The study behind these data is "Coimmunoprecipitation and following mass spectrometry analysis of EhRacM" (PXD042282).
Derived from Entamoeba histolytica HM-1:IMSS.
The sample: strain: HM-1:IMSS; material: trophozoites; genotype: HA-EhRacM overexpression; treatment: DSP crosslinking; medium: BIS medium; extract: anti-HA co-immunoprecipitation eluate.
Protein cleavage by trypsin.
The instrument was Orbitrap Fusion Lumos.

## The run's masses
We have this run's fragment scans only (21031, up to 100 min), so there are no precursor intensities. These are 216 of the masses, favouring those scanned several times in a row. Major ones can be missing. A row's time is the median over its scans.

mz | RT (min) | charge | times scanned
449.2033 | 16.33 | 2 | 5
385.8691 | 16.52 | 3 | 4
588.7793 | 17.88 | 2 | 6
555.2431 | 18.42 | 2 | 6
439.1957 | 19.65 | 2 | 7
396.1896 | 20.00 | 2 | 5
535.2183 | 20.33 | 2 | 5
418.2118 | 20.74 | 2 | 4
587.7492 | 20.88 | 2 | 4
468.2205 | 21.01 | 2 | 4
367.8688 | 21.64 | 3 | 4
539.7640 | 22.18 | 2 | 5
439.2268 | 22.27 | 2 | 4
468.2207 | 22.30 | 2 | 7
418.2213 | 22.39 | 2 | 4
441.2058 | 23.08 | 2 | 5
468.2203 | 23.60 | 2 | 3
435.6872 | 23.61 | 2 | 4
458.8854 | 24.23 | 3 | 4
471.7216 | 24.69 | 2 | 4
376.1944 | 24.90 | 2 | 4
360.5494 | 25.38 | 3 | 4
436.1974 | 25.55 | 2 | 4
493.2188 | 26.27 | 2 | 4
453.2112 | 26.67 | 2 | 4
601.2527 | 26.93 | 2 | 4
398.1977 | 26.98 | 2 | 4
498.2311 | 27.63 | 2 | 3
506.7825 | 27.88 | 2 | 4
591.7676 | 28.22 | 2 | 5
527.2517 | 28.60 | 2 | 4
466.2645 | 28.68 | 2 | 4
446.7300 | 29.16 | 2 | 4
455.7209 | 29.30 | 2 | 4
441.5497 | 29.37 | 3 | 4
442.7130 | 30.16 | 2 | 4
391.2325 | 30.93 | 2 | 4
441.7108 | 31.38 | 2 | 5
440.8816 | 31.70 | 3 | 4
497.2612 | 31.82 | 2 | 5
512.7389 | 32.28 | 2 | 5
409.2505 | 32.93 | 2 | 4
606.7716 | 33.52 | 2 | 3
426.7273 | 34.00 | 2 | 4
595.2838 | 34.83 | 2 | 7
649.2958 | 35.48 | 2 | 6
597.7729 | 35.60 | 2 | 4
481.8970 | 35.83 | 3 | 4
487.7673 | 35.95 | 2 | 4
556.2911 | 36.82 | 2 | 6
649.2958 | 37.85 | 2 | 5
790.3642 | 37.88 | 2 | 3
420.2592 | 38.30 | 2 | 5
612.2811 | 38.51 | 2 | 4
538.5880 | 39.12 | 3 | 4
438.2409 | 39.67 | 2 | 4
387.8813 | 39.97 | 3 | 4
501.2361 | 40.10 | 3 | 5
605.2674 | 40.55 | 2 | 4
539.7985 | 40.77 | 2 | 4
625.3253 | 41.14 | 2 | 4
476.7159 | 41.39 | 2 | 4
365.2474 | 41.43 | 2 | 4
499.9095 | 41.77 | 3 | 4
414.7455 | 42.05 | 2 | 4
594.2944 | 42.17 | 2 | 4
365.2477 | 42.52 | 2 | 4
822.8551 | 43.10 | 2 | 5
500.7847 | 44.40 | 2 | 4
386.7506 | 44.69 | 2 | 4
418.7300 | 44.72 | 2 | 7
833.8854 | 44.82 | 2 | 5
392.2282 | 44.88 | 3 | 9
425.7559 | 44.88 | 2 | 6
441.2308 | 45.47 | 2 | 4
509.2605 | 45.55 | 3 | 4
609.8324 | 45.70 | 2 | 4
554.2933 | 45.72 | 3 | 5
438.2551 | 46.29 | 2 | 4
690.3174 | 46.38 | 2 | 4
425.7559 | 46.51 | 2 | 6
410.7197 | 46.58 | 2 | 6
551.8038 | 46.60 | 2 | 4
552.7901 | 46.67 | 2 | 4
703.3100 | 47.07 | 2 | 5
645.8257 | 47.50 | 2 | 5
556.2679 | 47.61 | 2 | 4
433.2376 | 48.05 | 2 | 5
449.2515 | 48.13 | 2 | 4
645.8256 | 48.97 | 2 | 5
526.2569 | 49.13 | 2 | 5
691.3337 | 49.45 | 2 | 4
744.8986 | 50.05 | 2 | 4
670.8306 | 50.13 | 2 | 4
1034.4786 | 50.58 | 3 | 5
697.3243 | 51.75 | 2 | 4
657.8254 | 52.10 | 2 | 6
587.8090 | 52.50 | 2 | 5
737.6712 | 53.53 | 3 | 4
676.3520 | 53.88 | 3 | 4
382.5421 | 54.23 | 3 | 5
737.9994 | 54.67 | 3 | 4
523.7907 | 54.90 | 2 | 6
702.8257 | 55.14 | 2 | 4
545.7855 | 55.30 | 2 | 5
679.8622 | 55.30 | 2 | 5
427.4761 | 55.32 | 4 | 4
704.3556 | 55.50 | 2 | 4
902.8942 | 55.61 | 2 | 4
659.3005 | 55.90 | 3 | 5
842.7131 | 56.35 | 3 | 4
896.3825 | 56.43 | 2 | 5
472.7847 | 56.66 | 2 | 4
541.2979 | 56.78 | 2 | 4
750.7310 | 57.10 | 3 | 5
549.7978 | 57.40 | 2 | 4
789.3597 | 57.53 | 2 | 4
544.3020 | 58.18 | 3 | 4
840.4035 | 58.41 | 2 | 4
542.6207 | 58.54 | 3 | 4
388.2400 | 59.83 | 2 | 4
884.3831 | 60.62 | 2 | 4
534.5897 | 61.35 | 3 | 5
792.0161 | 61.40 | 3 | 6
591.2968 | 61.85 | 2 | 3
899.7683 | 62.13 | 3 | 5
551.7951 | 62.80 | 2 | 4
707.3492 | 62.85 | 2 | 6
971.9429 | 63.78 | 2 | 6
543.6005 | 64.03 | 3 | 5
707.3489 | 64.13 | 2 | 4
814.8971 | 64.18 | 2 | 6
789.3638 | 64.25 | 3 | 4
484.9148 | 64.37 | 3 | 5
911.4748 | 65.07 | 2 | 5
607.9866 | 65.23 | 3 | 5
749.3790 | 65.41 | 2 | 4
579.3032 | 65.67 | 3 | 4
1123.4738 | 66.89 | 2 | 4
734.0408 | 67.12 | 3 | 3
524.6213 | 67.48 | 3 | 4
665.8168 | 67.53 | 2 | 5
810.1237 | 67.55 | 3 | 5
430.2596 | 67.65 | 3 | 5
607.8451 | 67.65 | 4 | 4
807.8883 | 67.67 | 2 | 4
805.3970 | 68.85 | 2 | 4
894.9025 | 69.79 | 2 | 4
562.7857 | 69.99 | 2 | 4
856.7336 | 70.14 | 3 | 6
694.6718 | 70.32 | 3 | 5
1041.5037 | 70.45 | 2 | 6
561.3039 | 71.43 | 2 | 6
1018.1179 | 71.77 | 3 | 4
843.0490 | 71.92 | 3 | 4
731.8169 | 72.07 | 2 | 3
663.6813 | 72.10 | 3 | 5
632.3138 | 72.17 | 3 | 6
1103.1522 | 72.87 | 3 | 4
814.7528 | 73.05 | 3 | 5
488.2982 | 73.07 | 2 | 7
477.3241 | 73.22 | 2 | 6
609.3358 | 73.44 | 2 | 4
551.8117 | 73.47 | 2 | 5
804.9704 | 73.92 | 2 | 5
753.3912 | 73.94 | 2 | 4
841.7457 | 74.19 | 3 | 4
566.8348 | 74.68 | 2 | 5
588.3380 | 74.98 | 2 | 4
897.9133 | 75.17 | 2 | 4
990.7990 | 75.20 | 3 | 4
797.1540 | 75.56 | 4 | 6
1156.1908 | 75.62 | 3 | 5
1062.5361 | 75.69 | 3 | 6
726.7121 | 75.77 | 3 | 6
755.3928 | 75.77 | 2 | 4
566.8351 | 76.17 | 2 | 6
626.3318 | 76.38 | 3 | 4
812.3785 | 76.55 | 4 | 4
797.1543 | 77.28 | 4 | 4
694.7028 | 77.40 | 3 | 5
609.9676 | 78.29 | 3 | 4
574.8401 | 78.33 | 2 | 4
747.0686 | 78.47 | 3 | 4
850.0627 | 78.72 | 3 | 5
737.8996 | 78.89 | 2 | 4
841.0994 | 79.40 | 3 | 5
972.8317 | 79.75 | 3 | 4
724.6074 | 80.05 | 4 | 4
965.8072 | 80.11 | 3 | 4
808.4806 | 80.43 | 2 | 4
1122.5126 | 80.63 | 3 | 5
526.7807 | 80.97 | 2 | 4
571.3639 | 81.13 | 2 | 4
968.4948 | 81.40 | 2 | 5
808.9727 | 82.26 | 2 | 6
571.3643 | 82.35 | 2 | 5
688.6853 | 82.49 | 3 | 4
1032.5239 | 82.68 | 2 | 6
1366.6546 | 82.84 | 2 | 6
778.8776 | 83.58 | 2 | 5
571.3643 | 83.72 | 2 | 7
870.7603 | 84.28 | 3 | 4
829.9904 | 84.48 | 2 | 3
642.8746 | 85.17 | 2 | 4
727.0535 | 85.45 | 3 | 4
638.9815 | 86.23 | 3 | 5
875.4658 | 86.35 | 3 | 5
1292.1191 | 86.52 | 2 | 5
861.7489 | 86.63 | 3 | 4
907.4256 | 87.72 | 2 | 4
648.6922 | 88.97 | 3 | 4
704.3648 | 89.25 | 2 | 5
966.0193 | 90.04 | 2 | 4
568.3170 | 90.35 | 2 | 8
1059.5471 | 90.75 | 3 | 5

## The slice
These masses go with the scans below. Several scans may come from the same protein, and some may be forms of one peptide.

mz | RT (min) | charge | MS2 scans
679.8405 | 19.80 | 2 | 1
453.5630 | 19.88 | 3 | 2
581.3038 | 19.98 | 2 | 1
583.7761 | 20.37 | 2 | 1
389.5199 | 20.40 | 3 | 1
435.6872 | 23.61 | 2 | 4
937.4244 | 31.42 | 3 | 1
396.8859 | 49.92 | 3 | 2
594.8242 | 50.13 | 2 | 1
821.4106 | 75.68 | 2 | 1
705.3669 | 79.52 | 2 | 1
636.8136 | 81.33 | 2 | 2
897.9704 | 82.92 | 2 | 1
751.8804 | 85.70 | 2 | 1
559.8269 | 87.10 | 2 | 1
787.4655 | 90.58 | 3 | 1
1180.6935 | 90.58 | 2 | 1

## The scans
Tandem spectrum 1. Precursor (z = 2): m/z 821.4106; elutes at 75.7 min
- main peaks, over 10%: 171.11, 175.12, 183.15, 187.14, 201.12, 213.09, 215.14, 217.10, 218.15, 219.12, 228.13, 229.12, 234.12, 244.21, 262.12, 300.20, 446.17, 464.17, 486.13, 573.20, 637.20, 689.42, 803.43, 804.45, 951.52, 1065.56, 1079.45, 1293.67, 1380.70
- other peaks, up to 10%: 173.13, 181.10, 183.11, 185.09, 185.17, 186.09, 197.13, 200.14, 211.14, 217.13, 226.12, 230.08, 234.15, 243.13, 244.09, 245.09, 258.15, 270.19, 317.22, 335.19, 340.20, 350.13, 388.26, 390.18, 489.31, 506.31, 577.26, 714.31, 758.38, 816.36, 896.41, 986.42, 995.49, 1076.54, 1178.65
Peak identities:
a2: 234.12
b2: 262.12
y10: 1065.56
y2-NH3: 201.12
y13: 1380.70
y9: 951.52
y7: 689.42
y8: 804.45
b4: 464.17
y2: 218.15
y12: 1293.67
LT internal: 215.14
AV internal: 171.11
b4-H2O: 446.17
DI internal: 229.12
LT-CO internal: 187.14
IN internal: 228.13
y2-H2O: 200.14
y5: 489.31
b5: 577.26
LT-H2O internal: 197.13
b2-NH3: 245.09
y11: 1178.65
y4: 388.26
FSD internal: 350.13
y3: 317.22
Match: NFSDINFDSLTAVAK [0.99]
Source protein: Heat shock protein 70, putative (EHI_155490, C4LWA0)

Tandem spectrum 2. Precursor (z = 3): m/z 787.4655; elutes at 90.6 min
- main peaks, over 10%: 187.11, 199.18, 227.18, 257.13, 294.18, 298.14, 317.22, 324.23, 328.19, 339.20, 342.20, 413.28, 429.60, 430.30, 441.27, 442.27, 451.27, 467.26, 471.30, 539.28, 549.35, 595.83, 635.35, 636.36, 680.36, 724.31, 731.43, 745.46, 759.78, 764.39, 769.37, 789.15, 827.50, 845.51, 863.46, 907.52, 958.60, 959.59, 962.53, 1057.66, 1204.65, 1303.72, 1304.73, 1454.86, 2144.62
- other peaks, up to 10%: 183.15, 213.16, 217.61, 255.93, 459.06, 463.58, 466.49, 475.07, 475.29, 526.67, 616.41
Peak identities:
y9: 845.51
b3: 342.20
y10: 958.60
a2: 199.18
b2: 227.18
b4: 441.27
PIQ internal: 339.20
y4-NH3: 413.28
b11: 1204.65
y4: 430.30
y11: 1057.66
b8: 907.52
PIQQ internal: 467.26
y3: 317.22
PAE internal: 298.14
SV internal: 187.11
b12 13C: 1304.73
QQ internal: 257.13
b12: 1303.72
y9-H2O: 827.50
IDV internal: 328.19
PIQQPA internal: 635.35
VL internal: 213.16
y6: 616.41
Match: LIDVPIQQPAEVVLGTASVLGIK [0.99]
Source protein: Proteasome subunit beta (EHI_137970, C4LZF8)

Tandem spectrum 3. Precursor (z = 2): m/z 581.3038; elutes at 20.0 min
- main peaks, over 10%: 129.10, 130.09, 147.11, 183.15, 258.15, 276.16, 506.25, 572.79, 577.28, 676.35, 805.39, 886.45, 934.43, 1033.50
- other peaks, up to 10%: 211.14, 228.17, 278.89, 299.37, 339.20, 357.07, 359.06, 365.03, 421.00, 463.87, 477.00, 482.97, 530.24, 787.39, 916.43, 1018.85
Peak identities:
y1-H2O: 129.10
y8: 934.43
y9: 1033.50
y6: 676.35
y1: 147.11
y7: 805.39
y5: 577.28
y4: 506.25
prec-NH3++: 572.79
y2: 276.16
b8: 886.45
y2-H2O: 258.15
y1-NH3: 130.09
y8-H2O: 916.43
b3-H2O: 339.20
b2-NH3: 211.14
b2: 228.17
y7-H2O: 787.39
Match: KVEEVATEEK [0.99]
Source protein: Alpha-NAC protein, putative (EHI_083250, C4M758)

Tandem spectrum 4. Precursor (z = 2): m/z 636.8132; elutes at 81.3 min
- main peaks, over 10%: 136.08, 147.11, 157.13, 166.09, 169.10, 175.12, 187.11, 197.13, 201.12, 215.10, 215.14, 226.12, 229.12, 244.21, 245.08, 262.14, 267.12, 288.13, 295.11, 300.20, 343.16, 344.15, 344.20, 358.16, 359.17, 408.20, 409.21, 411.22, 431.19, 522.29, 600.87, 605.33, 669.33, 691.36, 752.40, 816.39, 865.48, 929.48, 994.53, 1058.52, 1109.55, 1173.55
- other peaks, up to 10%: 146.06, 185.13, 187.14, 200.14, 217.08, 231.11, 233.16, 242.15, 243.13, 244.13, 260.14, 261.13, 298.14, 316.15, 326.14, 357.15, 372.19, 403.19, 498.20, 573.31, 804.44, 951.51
Peak identities:
b2: 215.10
y6: 816.39
a2: 187.11
y6-CH4SO: 752.40
b3: 344.15
y9-CH4SO: 1109.55
y2: 262.14
y3: 409.21
LFM[Oxidation] internal: 408.20
y1: 147.11
y4: 522.29
y9: 1173.55
y8-CH4SO: 994.53
y7: 929.48
y7-CH4SO: 865.48
y5: 669.33
y5-CH4SO: 605.33
y8: 1058.52
DEL internal: 358.16
b3-H2O: 326.14
y2-H2O: 244.13
a3: 316.15
Match: VDELFM[Oxidation]LFDK [0.99]
Source protein: Spatacsin C-terminal domain-containing protein (EHI_196980, C4LVB6)

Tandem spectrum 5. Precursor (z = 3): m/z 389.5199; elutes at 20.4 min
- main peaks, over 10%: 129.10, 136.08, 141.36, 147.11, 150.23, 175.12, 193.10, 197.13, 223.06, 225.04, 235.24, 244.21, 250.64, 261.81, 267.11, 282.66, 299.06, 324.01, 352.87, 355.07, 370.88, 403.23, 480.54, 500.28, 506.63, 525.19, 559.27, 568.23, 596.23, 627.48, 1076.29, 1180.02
Peak identities:
y4: 500.28
b5: 596.23
y3: 403.23
y1: 175.12
b2: 267.11
y4++: 250.64
b4: 525.19
a5: 568.23
Match: HEEEAAPVER [0.99]
Source protein: Alpha-NAC protein, putative (EHI_083250, C4M758)

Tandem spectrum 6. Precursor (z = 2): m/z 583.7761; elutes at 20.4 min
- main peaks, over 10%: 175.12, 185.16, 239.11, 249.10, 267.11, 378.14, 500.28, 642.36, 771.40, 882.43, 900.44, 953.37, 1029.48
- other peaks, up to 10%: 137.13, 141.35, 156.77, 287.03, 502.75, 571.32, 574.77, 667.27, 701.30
The same neutral mass as scan 5, in a different charge state and at about the same time. Shared peaks include that scan's b2, y1 and y4.
Peak identities:
y8: 900.44
y9: 1029.48
b2: 267.11
y7: 771.40
y6: 642.36
a2: 239.11
y1: 175.12
b2-H2O: 249.10
y4: 500.28
y8-H2O: 882.43
b3-H2O: 378.14
y5: 571.32
prec-H2O++: 574.77
b6: 667.27
Match: HEEEAAPVER [0.99]
Source protein: Alpha-NAC protein, putative (EHI_083250, C4M758)

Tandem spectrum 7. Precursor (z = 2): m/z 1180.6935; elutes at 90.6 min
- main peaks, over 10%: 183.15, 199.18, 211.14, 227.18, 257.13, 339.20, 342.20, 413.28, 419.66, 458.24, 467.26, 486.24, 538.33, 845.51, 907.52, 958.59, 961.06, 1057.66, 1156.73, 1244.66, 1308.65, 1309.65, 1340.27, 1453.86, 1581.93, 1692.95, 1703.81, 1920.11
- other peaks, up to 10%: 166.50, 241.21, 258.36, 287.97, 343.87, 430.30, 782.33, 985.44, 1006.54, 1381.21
Same neutral mass as scan 2, in a different charge state and at about the same time. Recurring here: that scan's b2, b3, b8, y4, y9, y10 and y11.
Peak identities:
y15: 1453.86
b3: 342.20
PIQ internal: 339.20
PIQQ internal: 467.26
y9: 845.51
y19: 1920.11
y16: 1581.93
a2: 199.18
PI-CO internal: 183.15
b2: 227.18
y11: 1057.66
PI internal: 211.14
y4-NH3: 413.28
b5: 538.33
QQ internal: 257.13
y17-NH3: 1692.95
b8: 907.52
y10: 958.59
y12: 1156.73
y4: 430.30
Match: LIDVPIQQPAEVVLGTASVLGIK [0.99]
Source protein: Proteasome subunit beta (EHI_137970, C4LZF8)

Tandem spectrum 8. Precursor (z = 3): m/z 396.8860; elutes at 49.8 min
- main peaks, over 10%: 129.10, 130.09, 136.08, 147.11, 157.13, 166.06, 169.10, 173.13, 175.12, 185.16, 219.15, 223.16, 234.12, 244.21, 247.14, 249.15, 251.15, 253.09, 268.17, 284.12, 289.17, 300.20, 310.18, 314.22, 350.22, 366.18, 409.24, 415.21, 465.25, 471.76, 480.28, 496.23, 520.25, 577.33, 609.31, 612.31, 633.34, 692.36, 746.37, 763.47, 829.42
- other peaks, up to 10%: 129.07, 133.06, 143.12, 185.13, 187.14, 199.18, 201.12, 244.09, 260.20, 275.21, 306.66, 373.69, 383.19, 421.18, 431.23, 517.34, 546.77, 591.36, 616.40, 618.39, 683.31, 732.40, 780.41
Peak identities:
y7++: 415.21
y1-H2O: 129.10
y5: 577.33
immonium Y: 136.08
a2: 219.15
y1: 147.11
HD internal: 253.09
y2: 310.18
y1-NH3: 130.09
IH internal: 251.15
y6: 692.36
IHD internal: 366.18
y7: 829.42
PAV internal: 268.17
y3: 409.24
PA internal: 169.10
b2: 247.14
VIHD internal: 465.25
y8++: 471.76
IH-CO internal: 223.16
b4++: 249.15
b5: 612.31
DPA internal: 284.12
y5++: 289.17
VIH internal: 350.22
y4: 480.28
HDPA internal: 421.18
b8-H2O++: 431.23
b5++: 306.66
DPAV internal: 383.19
b7: 780.41
Match: FVIHDPAVYK [0.99]
Source protein: Alpha-NAC protein, putative (EHI_083250, C4M758)

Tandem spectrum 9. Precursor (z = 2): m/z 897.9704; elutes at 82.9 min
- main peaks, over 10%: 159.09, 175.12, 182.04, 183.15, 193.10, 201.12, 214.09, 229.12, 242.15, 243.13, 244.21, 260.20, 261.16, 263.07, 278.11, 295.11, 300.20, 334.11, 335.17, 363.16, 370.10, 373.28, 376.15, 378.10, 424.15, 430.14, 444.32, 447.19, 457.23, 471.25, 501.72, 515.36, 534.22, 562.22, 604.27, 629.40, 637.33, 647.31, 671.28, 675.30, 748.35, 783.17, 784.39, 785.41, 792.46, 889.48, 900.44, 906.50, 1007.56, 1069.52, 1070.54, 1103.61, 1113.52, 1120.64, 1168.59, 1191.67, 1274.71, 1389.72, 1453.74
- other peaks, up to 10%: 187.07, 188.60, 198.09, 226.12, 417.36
Peak identities:
a2: 201.12
b2: 229.12
y9: 1007.56
y11: 1191.67
y10: 1120.64
y8: 906.50
y2: 260.20
DM[Oxidation] internal: 263.07
y7: 792.46
y13: 1453.74
IDM[Oxidation]A internal: 447.19
DM[Oxidation]A internal: 334.11
y4: 444.32
b4: 457.23
y3: 373.28
IDM[Oxidation] internal: 376.15
a6: 647.31
b6: 675.30
y12-CH4SO: 1274.71
y5: 515.36
y10-NH3: 1103.61
y6: 629.40
NY internal: 278.11
y8-NH3: 889.48
b5: 604.27
Match: DIIDM[Oxidation]ALTNYNAAILK [0.99]
Source protein: Spatacsin C-terminal domain-containing protein (EHI_196980, C4LVB6)

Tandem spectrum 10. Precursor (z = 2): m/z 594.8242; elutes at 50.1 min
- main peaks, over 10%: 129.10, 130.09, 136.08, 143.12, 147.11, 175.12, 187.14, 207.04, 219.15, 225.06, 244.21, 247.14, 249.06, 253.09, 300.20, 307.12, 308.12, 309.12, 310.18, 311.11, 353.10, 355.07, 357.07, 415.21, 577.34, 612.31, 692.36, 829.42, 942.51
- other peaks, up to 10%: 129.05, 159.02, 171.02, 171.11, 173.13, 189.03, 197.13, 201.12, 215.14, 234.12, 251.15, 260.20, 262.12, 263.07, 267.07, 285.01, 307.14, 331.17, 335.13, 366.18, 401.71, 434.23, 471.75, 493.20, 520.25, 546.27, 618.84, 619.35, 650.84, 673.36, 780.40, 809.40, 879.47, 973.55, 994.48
The same neutral mass as scan 8, in a different charge state and at about the same time. Shared peaks include scan 8's b7, y1, y2, y5, y6, y7, y7++ and y8++.
Peak identities:
y1-H2O: 129.10
y1: 147.11
immonium Y: 136.08
y5: 577.34
a2: 219.15
b2: 247.14
y7++: 415.21
y1-NH3: 130.09
y2: 310.18
y7: 829.42
b5: 612.31
y6: 692.36
y8: 942.51
y8++: 471.75
b7: 780.40
IHD internal: 366.18
b8: 879.47
Match: FVIHDPAVYK [0.99]
Source protein: Alpha-NAC protein, putative (EHI_083250, C4M758)

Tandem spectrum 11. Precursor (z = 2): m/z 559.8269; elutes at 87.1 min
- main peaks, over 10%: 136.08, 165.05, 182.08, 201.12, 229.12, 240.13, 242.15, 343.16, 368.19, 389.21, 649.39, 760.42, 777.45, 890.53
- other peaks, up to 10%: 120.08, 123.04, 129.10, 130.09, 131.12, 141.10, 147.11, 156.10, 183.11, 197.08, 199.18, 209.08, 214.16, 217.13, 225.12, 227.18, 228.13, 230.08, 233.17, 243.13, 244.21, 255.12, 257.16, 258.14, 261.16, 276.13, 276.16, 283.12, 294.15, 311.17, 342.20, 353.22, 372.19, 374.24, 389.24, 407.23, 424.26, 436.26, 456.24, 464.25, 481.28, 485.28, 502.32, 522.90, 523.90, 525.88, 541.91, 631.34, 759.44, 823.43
Peak identities:
a2: 201.12
b2: 229.12
y7: 890.53
y5: 649.39
IQ internal: 242.15
y6: 777.45
y6-NH3: 760.42
y3: 389.24
y2: 276.16
y1-H2O: 129.10
y1: 147.11
y4: 502.32
y2-H2O: 258.14
FL internal: 261.16
y6-H2O: 759.44
immonium F: 120.08
y1-NH3: 130.09
FLL internal: 374.24
QF internal: 276.13
II internal: 227.18
II-CO internal: 199.18
LE-H2O internal: 225.12
IQ-CO internal: 214.16
LE internal: 243.13
b3: 342.20
FL-CO internal: 233.17
Match: DIIQFLLEK [0.99]
Source protein: Spatacsin C-terminal domain-containing protein (EHI_196980, C4LVB6)

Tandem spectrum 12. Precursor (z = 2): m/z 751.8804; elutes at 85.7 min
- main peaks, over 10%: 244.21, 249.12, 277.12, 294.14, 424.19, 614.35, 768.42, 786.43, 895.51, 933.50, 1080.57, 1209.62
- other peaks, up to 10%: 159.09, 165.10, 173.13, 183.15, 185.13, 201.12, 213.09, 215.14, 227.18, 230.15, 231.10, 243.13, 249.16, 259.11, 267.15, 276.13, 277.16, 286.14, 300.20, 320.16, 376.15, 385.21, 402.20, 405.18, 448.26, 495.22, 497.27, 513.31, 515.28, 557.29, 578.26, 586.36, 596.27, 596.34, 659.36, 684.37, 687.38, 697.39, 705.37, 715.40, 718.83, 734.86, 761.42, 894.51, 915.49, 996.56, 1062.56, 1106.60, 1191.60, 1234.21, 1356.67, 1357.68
Peak identities:
y2: 294.14
y2-NH3: 277.12
b9: 933.50
b11: 1209.62
b8: 786.43
b6: 614.35
FFE internal: 424.19
b10: 1080.57
b8-H2O: 768.42
b7: 715.40
GDL internal: 286.14
b4: 402.20
b5: 515.28
a6: 586.36
TAF internal: 320.16
b8-NH3++: 385.21
b2: 230.15
b10-H2O: 1062.56
b9-H2O: 915.49
y3-H2O: 405.18
b12 13C: 1357.68
AFFE internal: 495.22
b7-H2O: 697.39
VT-CO internal: 173.13
b12: 1356.67
b5-H2O: 497.27
b11-H2O: 1191.60
VT internal: 201.12
b6-H2O: 596.34
y2-H2O: 276.13
Match: TKGDLVTAFFEFQ [0.99]
Source protein: Alpha-NAC protein, putative (EHI_083250, C4M758)

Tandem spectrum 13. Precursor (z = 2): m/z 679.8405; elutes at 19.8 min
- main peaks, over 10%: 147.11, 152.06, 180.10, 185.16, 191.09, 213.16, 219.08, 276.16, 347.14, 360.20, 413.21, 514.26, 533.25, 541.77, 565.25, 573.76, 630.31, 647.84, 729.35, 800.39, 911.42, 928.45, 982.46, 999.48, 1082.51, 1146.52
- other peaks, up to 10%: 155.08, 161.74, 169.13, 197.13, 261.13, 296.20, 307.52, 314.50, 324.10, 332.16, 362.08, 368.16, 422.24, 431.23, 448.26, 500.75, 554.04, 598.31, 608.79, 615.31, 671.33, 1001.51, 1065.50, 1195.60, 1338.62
Peak identities:
y9: 999.48
y7: 800.39
a2: 185.16
y8: 928.45
b2: 213.16
b3: 360.20
y10: 1146.52
y10++: 573.76
y6: 729.35
y8-NH3: 911.42
prec-CH4SO++: 647.84
y3: 413.21
y10-CH4SO++: 541.77
M[Oxidation]A-CO internal: 191.09
y11++: 630.31
M[Oxidation]AQ internal: 347.14
y10-NH3++: 565.25
y4: 514.26
y9-NH3: 982.46
y1: 147.11
y2: 276.16
M[Oxidation]A internal: 219.08
LM[Oxidation] internal: 261.13
y5: 615.31
y11-CH4SO++: 598.31
b4: 431.23
b3-CH4SO: 296.20
LM[Oxidation]A internal: 332.16
prec-NH3++: 671.33
THE internal: 368.16
Match: VLM[Oxidation]AQANTTHEK [0.99]
Source protein: Alpha-NAC protein, putative (EHI_083250, C4M758)

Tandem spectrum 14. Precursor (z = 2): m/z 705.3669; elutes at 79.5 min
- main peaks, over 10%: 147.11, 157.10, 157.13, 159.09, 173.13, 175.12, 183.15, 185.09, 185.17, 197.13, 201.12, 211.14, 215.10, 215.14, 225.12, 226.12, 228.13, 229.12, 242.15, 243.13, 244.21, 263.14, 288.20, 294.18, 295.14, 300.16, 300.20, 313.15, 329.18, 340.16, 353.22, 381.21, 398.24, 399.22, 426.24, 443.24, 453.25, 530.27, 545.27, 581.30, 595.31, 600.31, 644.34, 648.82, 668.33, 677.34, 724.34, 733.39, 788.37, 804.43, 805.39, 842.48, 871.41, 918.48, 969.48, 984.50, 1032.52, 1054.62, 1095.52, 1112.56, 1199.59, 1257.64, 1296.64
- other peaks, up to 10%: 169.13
Peak identities:
y6: 871.41
y9: 1199.59
y7: 984.50
y1: 175.12
y5: 724.34
a2: 183.15
y10++: 648.82
SQL internal: 329.18
PSQ internal: 313.15
PSQ-H2O internal: 295.14
y8: 1112.56
y10: 1296.64
b2: 211.14
b4: 426.24
a4: 398.24
y8-NH3: 1095.52
y2: 288.20
Match: IPSQLFC[Carbamidomethyl]EFIR [0.99]
Source protein: Spatacsin C-terminal domain-containing protein (EHI_196980, C4LVB6)
Apparently also in the isolation window: ELGVVDVFPQNIQFSPNGR, charge 3, m/z 706.04; its peaks: b2 243.13, b3 300.16, b4 399.22, y4 443.24, y5 530.27, y6 677.34, y7 805.39, y8 918.48, y9 1032.52, y11 1257.64

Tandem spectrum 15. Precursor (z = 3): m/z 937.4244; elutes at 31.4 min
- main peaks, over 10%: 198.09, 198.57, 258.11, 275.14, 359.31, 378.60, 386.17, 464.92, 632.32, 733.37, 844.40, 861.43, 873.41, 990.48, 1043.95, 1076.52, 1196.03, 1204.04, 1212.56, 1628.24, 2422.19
Peak identities:
b3: 258.11
b8: 861.43
b4: 386.17
y6: 733.37
y9: 1076.52
y21++: 1212.56
y5: 632.32
b9: 990.48
y21-NH3++: 1204.04
b8-NH3: 844.40
Match: AGEQPQIHEENTNNGNSQQTEEQVK isolated at M+1 [0.90]

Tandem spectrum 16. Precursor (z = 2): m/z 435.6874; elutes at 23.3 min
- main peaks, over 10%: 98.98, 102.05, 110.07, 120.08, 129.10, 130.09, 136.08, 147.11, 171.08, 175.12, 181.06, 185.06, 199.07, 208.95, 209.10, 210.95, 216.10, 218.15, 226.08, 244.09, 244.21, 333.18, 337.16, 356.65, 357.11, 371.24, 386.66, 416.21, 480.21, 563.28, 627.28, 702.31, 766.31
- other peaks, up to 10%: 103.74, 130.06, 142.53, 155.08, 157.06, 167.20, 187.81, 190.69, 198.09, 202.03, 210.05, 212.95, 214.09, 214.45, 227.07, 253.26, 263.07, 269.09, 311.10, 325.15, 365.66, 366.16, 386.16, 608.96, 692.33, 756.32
Peak identities:
y2: 218.15
y1-H2O: 129.10
a2: 216.10
y5: 627.28
y5-CH4SO: 563.28
y4: 480.21
y1: 147.11
immonium E: 102.05
y3: 333.18
immonium F: 120.08
y1-NH3: 130.09
b2-H2O: 226.08
b2: 244.09
y4-CH4SO: 416.21
y6-CH4SO: 692.33
b2-NH3: 227.07
y6: 756.32
Match: NEFM[Oxidation]DAK [0.99]
Source protein: Alpha-NAC protein, putative (EHI_083250, C4M758)

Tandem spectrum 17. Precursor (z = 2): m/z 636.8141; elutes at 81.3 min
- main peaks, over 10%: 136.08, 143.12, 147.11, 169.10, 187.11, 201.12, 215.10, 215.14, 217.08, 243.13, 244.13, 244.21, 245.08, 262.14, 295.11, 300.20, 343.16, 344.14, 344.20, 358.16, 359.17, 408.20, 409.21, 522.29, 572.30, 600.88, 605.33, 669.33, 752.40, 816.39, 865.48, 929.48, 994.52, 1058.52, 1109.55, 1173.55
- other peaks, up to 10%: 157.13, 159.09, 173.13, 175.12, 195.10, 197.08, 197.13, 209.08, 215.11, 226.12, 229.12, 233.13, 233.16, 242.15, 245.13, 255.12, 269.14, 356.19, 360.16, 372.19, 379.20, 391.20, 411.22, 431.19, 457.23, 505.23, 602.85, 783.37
Same precursor as scan 4 and at about the same time. Shared peaks include scan 4's y2, y3, y4, y5, y6, y7, y8 and y9.
Peak identities:
b2: 215.10
y6: 816.39
a2: 187.11
y6-CH4SO: 752.40
b3: 344.14
DE internal: 245.08
y8-CH4SO: 994.52
y1: 147.11
y4: 522.29
y9: 1173.55
y7: 929.48
y5: 669.33
y3: 409.21
y9-CH4SO: 1109.55
y2: 262.14
y7-CH4SO: 865.48
y5-CH4SO: 605.33
LFM[Oxidation] internal: 408.20
EL-CO internal: 215.14
FM[Oxidation] internal: 295.11
y8: 1058.52
EL internal: 243.13
DEL internal: 358.16
DE-CO internal: 217.08
y2-H2O: 244.13
DELF internal: 505.23
b4: 457.23
y3-H2O: 391.20
Match: VDELFM[Oxidation]LFDK [0.99]
Source protein: Spatacsin C-terminal domain-containing protein (EHI_196980, C4LVB6)

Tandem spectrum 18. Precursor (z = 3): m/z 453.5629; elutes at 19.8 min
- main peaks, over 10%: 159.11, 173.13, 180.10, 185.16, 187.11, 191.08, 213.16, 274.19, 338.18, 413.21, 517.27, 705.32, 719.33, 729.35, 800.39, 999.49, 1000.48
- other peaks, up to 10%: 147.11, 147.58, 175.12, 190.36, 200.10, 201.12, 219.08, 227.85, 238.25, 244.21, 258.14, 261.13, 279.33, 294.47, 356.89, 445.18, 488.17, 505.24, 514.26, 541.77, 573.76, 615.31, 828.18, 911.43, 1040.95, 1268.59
Same neutral mass as scan 13, in a different charge state and at about the same time. Shared peaks include that scan's y1, y3, y4, y5, y6, y7, y9 and y10++.
Peak identities:
a2: 185.16
y7: 800.39
y6: 729.35
b2: 213.16
y3: 413.21
y9 13C: 1000.48
y9: 999.49
y5: 615.31
y2-H2O: 258.14
y1: 147.11
y10-CH4SO++: 541.77
y10++: 573.76
y4: 514.26
y8-NH3: 911.43
Match: VLM[Oxidation]AQANTTHEK [0.99]
Source protein: Alpha-NAC protein, putative (EHI_083250, C4M758)

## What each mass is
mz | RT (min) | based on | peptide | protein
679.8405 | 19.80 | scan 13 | VLM[Oxidation]AQANTTHEK | Alpha-NAC protein, putative (C4M758)
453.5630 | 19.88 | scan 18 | VLM[Oxidation]AQANTTHEK | Alpha-NAC protein, putative (C4M758)
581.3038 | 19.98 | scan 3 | KVEEVATEEK | Alpha-NAC protein, putative (C4M758)
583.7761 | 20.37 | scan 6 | HEEEAAPVER | Alpha-NAC protein, putative (C4M758)
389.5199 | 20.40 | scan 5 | HEEEAAPVER | Alpha-NAC protein, putative (C4M758)
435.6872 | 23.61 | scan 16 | NEFM[Oxidation]DAK | Alpha-NAC protein, putative (C4M758)
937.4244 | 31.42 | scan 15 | AGEQPQIHEENTNNGNSQQTEEQVK isolated at M+1 | -
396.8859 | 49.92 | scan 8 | FVIHDPAVYK | Alpha-NAC protein, putative (C4M758)
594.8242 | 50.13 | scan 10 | FVIHDPAVYK | Alpha-NAC protein, putative (C4M758)
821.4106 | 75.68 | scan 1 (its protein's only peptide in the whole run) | NFSDINFDSLTAVAK | Heat shock protein 70, putative (C4LWA0) (rests on one peptide)
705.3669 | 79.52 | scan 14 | IPSQLFC[Carbamidomethyl]EFIR | Spatacsin C-terminal domain-containing protein (C4LVB6)
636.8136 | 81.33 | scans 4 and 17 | VDELFM[Oxidation]LFDK | Spatacsin C-terminal domain-containing protein (C4LVB6)
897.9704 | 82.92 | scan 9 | DIIDM[Oxidation]ALTNYNAAILK | Spatacsin C-terminal domain-containing protein (C4LVB6)
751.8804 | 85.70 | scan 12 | TKGDLVTAFFEFQ | Alpha-NAC protein, putative (C4M758)
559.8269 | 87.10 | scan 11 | DIIQFLLEK | Spatacsin C-terminal domain-containing protein (C4LVB6)
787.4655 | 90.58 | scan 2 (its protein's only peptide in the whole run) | LIDVPIQQPAEVVLGTASVLGIK | Proteasome subunit beta (C4LZF8) (rests on one peptide)
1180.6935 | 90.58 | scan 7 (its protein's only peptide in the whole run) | LIDVPIQQPAEVVLGTASVLGIK | Proteasome subunit beta (C4LZF8) (rests on one peptide)

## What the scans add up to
- Scans 3, 5, 6, 8, 10, 12, 13, 16 and 18: 6 peptides of Alpha-NAC protein, putative (EHI_083250, C4M758). These scans cover residues 8-17, 60-69, 105-114, 129-135, 188-199 and 207-219 of its 219 residues.
- Scans 4, 9, 11, 14 and 17: 4 peptides of Spatacsin C-terminal domain-containing protein (EHI_196980, C4LVB6). These scans cover residues 519-528, 966-976, 1064-1072 and 1306-1321 of its 1755 residues.